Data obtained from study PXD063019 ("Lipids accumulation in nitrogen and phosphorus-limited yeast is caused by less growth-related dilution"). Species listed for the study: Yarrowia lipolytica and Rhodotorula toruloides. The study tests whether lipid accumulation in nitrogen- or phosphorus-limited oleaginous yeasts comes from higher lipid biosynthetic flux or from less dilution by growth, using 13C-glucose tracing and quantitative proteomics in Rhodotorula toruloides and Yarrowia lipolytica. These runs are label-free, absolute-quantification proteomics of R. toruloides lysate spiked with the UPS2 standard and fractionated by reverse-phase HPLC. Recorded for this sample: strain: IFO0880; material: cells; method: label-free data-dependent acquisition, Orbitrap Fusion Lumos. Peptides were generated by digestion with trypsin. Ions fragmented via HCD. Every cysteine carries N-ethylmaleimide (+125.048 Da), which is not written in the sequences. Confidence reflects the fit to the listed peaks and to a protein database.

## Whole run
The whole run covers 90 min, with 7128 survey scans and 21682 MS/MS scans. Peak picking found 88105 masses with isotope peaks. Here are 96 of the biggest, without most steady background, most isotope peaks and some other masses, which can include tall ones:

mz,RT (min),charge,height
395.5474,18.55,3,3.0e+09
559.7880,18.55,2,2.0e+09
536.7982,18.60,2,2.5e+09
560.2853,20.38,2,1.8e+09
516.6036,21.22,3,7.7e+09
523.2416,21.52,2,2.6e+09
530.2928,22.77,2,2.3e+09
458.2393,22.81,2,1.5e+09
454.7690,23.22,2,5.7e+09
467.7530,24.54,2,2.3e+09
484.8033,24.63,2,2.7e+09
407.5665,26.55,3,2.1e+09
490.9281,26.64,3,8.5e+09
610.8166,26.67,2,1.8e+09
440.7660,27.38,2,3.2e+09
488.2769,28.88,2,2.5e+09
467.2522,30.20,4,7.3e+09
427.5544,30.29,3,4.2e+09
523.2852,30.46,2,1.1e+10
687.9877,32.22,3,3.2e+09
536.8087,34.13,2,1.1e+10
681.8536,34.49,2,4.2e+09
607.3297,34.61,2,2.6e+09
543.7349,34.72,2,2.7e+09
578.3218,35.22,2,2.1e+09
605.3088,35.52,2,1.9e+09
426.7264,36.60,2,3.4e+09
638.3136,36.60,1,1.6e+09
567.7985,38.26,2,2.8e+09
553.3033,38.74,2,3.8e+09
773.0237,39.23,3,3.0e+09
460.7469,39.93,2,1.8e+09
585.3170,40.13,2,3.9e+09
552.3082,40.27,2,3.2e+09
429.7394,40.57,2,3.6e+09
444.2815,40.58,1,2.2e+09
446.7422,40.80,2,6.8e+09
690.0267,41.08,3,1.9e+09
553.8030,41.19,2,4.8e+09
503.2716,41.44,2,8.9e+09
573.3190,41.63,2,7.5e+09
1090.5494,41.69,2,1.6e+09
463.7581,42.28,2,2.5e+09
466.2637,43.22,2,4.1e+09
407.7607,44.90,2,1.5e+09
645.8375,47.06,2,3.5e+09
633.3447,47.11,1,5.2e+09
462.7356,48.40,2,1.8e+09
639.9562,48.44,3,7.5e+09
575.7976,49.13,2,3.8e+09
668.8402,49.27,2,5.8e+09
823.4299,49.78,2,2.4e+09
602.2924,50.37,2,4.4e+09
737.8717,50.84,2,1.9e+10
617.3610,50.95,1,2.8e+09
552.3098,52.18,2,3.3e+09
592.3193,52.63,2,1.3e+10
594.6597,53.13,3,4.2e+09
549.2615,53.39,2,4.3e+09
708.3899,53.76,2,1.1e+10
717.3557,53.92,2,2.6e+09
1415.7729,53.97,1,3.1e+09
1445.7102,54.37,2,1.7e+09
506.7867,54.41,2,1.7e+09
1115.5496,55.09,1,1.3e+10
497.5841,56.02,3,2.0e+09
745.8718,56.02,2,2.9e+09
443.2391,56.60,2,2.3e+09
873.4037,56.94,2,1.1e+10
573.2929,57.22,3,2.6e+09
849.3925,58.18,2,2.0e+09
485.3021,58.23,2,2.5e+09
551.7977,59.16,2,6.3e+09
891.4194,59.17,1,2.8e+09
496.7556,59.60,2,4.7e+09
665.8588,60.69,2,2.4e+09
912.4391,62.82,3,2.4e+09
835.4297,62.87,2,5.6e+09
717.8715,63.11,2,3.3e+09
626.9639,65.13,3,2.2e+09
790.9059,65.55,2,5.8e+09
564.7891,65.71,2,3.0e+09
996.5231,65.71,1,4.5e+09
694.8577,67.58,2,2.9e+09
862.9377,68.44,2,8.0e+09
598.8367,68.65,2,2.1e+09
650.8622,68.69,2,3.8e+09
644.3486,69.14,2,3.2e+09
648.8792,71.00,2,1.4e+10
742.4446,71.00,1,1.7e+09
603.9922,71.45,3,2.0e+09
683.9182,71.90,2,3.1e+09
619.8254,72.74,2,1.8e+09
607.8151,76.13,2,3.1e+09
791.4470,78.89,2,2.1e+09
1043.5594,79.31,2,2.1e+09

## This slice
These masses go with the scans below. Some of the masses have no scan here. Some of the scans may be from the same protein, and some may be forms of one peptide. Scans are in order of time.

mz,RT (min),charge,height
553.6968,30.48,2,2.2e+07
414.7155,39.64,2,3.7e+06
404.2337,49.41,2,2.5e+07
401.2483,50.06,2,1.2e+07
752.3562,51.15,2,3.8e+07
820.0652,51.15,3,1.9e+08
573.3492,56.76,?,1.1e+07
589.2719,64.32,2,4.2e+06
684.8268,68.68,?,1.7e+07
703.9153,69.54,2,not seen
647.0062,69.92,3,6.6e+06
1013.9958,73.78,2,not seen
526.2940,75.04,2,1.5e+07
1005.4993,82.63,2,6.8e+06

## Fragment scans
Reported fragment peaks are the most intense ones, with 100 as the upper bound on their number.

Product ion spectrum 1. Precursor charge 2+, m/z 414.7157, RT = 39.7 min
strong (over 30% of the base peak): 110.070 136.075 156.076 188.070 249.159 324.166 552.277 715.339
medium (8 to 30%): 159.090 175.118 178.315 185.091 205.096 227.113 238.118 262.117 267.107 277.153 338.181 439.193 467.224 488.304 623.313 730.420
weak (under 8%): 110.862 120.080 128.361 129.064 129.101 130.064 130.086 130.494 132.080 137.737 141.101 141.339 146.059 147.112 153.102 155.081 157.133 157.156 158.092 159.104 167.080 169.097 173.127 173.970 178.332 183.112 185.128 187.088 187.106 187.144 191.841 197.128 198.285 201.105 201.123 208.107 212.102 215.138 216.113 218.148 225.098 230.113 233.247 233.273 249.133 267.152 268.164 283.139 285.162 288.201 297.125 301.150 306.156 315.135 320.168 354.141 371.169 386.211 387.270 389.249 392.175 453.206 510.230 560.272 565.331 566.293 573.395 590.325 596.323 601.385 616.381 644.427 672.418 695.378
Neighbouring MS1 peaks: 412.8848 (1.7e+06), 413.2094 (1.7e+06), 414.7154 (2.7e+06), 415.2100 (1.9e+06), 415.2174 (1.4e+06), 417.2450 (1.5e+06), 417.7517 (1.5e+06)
Putative peptide: IYLDPAH - confident
Protein: 60S ribosomal protein l19 (Rt10032_c01g0106, A0A511K6X1)
Annotation:
immonium H	110.07
immonium Y	136.08
PA-CO internal	141.10
y1	156.08
PA internal	169.10
y2	227.11
a2	249.16
b2	277.15
y3-H2O	306.16
y3	324.17
y4	439.19
y5	552.28
y6	715.34

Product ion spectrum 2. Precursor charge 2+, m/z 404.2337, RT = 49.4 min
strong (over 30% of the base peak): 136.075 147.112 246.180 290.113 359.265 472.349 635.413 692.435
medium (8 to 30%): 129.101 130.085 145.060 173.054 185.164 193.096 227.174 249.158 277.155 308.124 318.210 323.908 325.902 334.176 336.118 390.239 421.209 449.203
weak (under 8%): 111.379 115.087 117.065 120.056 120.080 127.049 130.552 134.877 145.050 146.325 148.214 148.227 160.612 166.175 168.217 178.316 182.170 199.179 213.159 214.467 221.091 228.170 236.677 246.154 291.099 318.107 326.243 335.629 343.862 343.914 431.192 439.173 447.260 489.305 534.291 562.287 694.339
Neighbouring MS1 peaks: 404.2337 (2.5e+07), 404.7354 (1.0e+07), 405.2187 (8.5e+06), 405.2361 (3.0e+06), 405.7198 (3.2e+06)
Putative peptide: DGYIIVK - confident
Protein: 60S ribosomal protein l19 (Rt10032_c01g0106, A0A511K6X1)
Annotation:
y1-H2O	129.10
y1-NH3	130.09
immonium Y	136.08
a2	145.06
y1	147.11
b2	173.05
IV-CO internal	185.16
GY-CO internal	193.10
II-CO internal	199.18
IV internal	213.16
GY internal	221.09
II internal	227.17
y2-H2O	228.17
y4 2+	236.68
y2	246.18
YI-CO internal	249.16
YI internal	277.16
a3	308.12
b3-H2O	318.11
y5 2+	318.21
IIV internal	326.24
GYI internal	334.18
b3	336.12
y3	359.27
YII internal	390.24
a4	421.21
b4-H2O	431.19
GYII internal	447.26
b4	449.20
y4	472.35
YIIV internal	489.31
a5	534.29
b5	562.29
y5	635.41
y6	692.44

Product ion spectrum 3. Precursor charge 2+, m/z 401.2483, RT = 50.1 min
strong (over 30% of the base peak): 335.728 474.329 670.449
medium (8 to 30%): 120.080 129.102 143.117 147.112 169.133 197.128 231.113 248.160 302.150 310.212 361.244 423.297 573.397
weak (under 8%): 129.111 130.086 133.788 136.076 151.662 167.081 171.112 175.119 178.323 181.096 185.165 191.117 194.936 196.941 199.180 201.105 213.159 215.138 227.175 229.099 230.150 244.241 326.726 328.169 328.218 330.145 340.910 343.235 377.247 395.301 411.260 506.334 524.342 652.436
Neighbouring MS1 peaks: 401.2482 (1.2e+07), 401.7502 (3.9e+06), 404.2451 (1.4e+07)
Putative peptide: MPVLLTK - confident
Protein: RHTO0S18e00474g1_1 (RHTO0S_18e00474g, A0A061BEP9)
Annotation:
y1-H2O	129.10
y1-NH3	130.09
y1	147.11
PV-CO internal	169.13
VL-CO internal	185.17
PV internal	197.13
LL-CO internal	199.18
a2	201.11
VL internal	213.16
LT internal	215.14
LL internal	227.18
b2	229.10
y2-H2O	230.15
y2	248.16
PVL internal	310.21
y6-H2O 2+	326.73
b3	328.17
y6 2+	335.73
y3-H2O	343.24
y3	361.24
PVLL internal	423.30
y4	474.33
PVLLT internal	524.34
y5	573.40
y6-H2O	652.44
y6	670.45

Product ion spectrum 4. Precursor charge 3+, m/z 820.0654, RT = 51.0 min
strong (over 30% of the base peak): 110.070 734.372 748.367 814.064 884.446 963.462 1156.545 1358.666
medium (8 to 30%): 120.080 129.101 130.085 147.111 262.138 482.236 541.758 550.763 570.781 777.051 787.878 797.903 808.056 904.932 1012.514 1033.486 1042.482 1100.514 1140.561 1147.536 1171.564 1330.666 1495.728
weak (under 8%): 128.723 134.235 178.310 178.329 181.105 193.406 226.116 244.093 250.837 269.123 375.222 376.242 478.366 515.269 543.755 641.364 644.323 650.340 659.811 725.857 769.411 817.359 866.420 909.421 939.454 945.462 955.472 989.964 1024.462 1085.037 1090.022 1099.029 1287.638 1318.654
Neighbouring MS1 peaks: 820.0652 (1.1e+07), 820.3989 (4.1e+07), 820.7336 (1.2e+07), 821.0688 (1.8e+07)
Putative peptide: ERELLGADAGQFAHPTDSTSLDK - confident
Protein: Clathrin light chain (FGENESH: predicted gene_1.90, A0A0K3C3S7)
Annotation:
immonium H	110.07
immonium F	120.08
y1-H2O	129.10
y1-NH3	130.09
y1	147.11
GAD internal	244.09
y2	262.14
b2-NH3	269.12
y3	375.22
y9 2+	482.24
y10-H2O 2+	541.76
y10 2+	550.76
b11 2+	570.78
b5	641.36
b12 2+	644.32
y6	650.34
y12 2+	659.81
b14 2+	748.37
b7	769.41
y22 3+	777.05
y15 2+	787.88
precursor-H2O 3+	814.06
y8	866.42
b8	884.45
b17 2+	904.93
y18 2+	909.42
b18-H2O 2+	939.45
y9-H2O	945.46
b9	955.47
y9	963.46
b19-H2O 2+	989.96
b10	1012.51
b20-H2O 2+	1033.49
b20 2+	1042.48
b21-H2O 2+	1090.02
b21 2+	1099.03
y10	1100.51
b11	1140.56
b22-H2O 2+	1147.54
b22 2+	1156.55
y11	1171.56
b12	1287.64
y12	1318.65
a13	1330.67
b13	1358.67
b14	1495.73

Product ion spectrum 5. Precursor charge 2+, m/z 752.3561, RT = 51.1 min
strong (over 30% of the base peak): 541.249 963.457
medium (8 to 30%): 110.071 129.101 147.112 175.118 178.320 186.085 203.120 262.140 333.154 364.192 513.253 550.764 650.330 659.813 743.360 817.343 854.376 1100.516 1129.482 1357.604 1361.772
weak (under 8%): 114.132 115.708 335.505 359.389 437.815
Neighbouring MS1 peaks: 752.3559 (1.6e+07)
Compared with scan 4, the neutral mass is about 954.48 Da lighter. The two peak together, so the shorter may have broken off the longer in the ion source. Recurring here: scan 4's y1, y2, y6, y9, y10, y10 2+ and y12 2+. Moved by the same mass: that scan's b11 to 186.09 (b2 here), b12 to 333.15 (b3 here), b14 to 541.25 (b5 here).
Putative peptide: GQFAHPTDSTSLDK - confident
Protein: Clathrin light chain (FGENESH: predicted gene_1.90, A0A0K3C3S7)
Annotation:
immonium H	110.07
y1-H2O	129.10
y1	147.11
b2	186.09
y2	262.14
b3	333.15
a5	513.25
b5	541.25
y10 2+	550.76
y6	650.33
y12 2+	659.81
precursor-H2O 2+	743.36
b8	854.38
y9	963.46
y10	1100.52
b11	1129.48
b13	1357.60

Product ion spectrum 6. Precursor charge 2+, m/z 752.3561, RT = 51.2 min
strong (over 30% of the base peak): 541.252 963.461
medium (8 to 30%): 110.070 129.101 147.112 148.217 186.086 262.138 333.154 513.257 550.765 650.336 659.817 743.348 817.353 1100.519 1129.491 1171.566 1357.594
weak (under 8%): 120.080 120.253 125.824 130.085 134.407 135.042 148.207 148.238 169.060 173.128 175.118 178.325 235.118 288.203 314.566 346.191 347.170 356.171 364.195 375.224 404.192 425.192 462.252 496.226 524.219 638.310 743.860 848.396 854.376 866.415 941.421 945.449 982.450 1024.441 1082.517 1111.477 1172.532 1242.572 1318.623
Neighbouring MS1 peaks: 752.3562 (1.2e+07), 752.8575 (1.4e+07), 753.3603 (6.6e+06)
Same precursor as scan 5 and at about the same time. The peaks in common include scan 5's b13, y1, y2, y6, y9, y10, y10 2+ and y12 2+.
Putative peptide: GQFAHPTDSTSLDK - confident
Protein: Clathrin light chain (FGENESH: predicted gene_1.90, A0A0K3C3S7)
Annotation:
immonium H	110.07
immonium F	120.08
y1-H2O	129.10
y1-NH3	130.09
y1	147.11
b2-NH3	169.06
b2	186.09
HP internal	235.12
y2	262.14
b3	333.15
QFA internal	347.17
FAH internal	356.17
y3	375.22
b4	404.19
y8-NH3 2+	425.19
y4	462.25
a5	513.26
b5-NH3	524.22
b5	541.25
y10 2+	550.77
b6	638.31
y6	650.34
y12 2+	659.82
precursor-H2O 2+	743.35
y8-H2O	848.40
b8	854.38
y8	866.42
b9	941.42
y9-H2O	945.45
y9	963.46
b10-H2O	1024.44
y10-H2O	1082.52
y10	1100.52
b11-H2O	1111.48
b11	1129.49
y11	1171.57
b12	1242.57
y12	1318.62
b13	1357.59

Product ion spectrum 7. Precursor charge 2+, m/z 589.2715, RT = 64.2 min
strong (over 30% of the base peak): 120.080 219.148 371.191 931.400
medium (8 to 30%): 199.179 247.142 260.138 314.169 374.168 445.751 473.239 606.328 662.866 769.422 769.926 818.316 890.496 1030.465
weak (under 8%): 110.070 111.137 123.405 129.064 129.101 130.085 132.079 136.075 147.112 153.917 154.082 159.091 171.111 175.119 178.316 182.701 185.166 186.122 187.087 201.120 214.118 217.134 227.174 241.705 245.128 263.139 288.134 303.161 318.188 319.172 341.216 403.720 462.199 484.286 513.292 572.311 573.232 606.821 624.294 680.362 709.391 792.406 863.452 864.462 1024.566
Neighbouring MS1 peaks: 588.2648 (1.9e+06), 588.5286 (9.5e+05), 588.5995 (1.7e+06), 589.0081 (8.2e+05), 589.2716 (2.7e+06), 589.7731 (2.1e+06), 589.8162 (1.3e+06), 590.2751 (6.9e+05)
Putative peptide: FVLCQSCK - fairly confident
Protein: RHTO0S18e00474g1_1 (RHTO0S_18e00474g, A0A061BEP9)
Annotation:
immonium F	120.08
y1-H2O	129.10
y1-NH3	130.09
y1	147.11
a2	219.15
b2	247.14
y3	462.20
y4-NH3	573.23
y5	818.32
y6	931.40
y7	1030.47

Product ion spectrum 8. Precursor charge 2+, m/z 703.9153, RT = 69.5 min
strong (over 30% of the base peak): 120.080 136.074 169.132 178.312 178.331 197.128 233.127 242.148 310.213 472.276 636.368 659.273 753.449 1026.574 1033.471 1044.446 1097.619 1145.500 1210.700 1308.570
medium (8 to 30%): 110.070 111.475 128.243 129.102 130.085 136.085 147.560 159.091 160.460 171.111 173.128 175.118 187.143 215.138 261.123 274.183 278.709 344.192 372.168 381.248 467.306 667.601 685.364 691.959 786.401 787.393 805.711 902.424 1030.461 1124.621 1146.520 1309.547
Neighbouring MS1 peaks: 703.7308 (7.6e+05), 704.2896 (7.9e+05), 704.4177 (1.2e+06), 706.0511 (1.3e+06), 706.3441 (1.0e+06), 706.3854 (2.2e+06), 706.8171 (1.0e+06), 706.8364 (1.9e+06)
Putative peptide: PVLASSVPAIPLDK - fairly confident
Protein: Cell wall surface anchor family protein (FGENESH: predicted gene_14.66, A0A0K3CQ97)
Annotation:
y1-H2O	129.10
y1-NH3	130.09
a2	169.13
b2	197.13
b3	310.21
b4	381.25
y4	472.28
b7-H2O	636.37
y7	753.45
y10	1026.57
y11	1097.62
y12	1210.70

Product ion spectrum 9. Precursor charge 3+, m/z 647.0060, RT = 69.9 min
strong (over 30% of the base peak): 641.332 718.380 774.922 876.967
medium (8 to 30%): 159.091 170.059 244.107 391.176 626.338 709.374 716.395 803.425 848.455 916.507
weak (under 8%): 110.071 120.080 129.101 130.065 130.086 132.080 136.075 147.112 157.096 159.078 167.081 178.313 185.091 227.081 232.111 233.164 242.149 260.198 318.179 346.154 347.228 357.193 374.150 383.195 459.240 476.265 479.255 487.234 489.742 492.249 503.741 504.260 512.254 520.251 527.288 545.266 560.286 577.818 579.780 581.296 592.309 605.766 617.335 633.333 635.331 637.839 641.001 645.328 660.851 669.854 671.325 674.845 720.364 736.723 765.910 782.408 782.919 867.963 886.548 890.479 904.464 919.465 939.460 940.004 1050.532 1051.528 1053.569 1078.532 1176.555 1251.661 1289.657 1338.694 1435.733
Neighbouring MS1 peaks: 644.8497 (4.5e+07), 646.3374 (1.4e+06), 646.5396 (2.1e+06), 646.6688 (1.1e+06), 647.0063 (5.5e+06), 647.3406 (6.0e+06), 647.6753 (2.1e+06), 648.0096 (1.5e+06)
Putative peptide: WGFLPSPTHLSPSNASIK - confident
Protein: Inositol-pentakisphosphate 2-kinase (FGENESH: predicted gene_7.452, A0A0K3CLX5)
Annotation:
immonium H	110.07
immonium F	120.08
y1-H2O	129.10
y1-NH3	130.09
y1	147.11
PS-CO internal	157.10
AS internal	159.08
immonium W	159.09
PS-H2O internal	167.08
PS internal	185.09
b2	244.11
y2	260.20
GFL internal	318.18
y3	347.23
PSPT internal	383.20
b3	391.18
a4	476.27
b4	504.26
b9 2+	512.25
PSPTH internal	520.25
y10 2+	527.29
y11 2+	577.82
y12-H2O 2+	617.34
y12 2+	626.34
PSPTHL internal	633.33
precursor-H2O 3+	641.00
precursor-NH3 3+	641.33
y13 2+	669.85
y14-H2O 2+	709.37
y7	716.40
y14 2+	718.38
y15-H2O 2+	765.91
y15 2+	774.92
y8	803.43
y16 2+	848.46
y17-H2O 2+	867.96
y17 2+	876.97
y9	916.51
y10	1053.57
y12	1251.66
y13	1338.69

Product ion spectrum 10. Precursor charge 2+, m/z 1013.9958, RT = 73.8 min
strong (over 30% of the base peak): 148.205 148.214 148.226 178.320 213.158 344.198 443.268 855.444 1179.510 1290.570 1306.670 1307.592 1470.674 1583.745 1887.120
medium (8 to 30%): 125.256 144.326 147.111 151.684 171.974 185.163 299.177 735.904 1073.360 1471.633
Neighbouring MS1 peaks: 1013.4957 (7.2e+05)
Putative peptide: VLMVLYQNDIM(ox)DEDAIK with an M+1 precursor - fairly confident
Protein: RHTO0S18e00474g1_1 (RHTO0S_18e00474g, A0A061BEP9)
Annotation:
y1	147.11
a2	185.16
b2	213.16
b3	344.20
b4	443.27
y10	1179.51
y11-NH3	1290.57
y11	1307.59
y13	1583.75

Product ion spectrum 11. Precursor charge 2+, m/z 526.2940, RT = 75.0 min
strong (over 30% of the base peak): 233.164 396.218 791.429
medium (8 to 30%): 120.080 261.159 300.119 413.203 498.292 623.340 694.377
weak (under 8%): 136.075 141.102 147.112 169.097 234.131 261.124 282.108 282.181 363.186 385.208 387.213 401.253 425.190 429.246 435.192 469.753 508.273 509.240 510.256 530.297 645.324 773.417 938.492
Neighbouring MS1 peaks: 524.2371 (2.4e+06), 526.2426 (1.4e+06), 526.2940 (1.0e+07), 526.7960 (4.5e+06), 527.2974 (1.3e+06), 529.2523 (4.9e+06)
Putative peptide: LFPALFTDK - confident
Protein: RHTO0S18e00474g1_1 (RHTO0S_18e00474g, A0A061BEP9)
Annotation:
immonium F	120.08
PA-CO internal	141.10
y1	147.11
PA internal	169.10
a2	233.16
b2	261.16
PAL internal	282.18
y3	363.19
y7-H2O 2+	387.21
y7 2+	396.22
a4	401.25
b4	429.25
y8 2+	469.75
y4	510.26
PALFT internal	530.30
y5	623.34
PALFTD internal	645.32
y6	694.38
y7-H2O	773.42
y7	791.43
y8	938.49

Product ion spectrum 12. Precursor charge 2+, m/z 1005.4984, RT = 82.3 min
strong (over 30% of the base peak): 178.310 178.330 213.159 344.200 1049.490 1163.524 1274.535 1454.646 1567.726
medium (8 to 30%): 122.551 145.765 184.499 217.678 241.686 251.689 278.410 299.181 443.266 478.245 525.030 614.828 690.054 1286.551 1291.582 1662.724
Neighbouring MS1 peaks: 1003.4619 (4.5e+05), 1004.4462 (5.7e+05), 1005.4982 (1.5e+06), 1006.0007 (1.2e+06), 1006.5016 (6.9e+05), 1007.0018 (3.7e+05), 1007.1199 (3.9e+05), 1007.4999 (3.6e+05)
Putative peptide: VLMVLYQNDIMDEDAIK - fairly confident
Protein: RHTO0S18e00474g1_1 (RHTO0S_18e00474g, A0A061BEP9)
Annotation:
b2	213.16
b3	344.20
b4	443.27
y9	1049.49
y10	1163.52
y11	1291.58
y12	1454.65
y13	1567.73
b14-NH3	1662.72

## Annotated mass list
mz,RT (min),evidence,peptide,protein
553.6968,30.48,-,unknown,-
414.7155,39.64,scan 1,IYLDPAH,60S ribosomal protein l19 (A0A511K6X1)
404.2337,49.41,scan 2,DGYIIVK,60S ribosomal protein l19 (A0A511K6X1)
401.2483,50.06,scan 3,MPVLLTK,RHTO0S18e00474g1_1 (A0A061BEP9)
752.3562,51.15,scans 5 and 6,GQFAHPTDSTSLDK,Clathrin light chain (A0A0K3C3S7)
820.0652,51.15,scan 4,ERELLGADAGQFAHPTDSTSLDK,Clathrin light chain (A0A0K3C3S7)
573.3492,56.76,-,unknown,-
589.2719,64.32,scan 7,FVLCQSCK,RHTO0S18e00474g1_1 (A0A061BEP9)
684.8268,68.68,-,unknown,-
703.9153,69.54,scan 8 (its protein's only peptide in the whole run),PVLASSVPAIPLDK,Cell wall surface anchor family protein (A0A0K3CQ97) (rests on one peptide)
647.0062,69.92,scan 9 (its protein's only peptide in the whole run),WGFLPSPTHLSPSNASIK,Inositol-pentakisphosphate 2-kinase (A0A0K3CLX5) (rests on one peptide)
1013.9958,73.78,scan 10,VLMVLYQNDIM(ox)DEDAIK with an M+1 precursor,RHTO0S18e00474g1_1 (A0A061BEP9)
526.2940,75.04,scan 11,LFPALFTDK,RHTO0S18e00474g1_1 (A0A061BEP9)
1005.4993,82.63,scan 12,VLMVLYQNDIMDEDAIK,RHTO0S18e00474g1_1 (A0A061BEP9)

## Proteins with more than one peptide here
- Scans 1 and 2: 2 peptides of 60S ribosomal protein l19 (Rt10032_c01g0106, A0A511K6X1). These scans cover residues 22-28 and 47-53 of its 202 residues.
- Scans 3, 7, 10, 11 and 12: 4 peptides of RHTO0S18e00474g1_1 (RHTO0S_18e00474g, A0A061BEP9). These scans cover residues 19-25, 97-104, 288-296 and 343-359 of its 403 residues.
- Scans 4, 5 and 6: 2 peptides of Clathrin light chain (FGENESH: predicted gene_1.90, A0A0K3C3S7). These scans cover residues 24-46 of its 273 residues.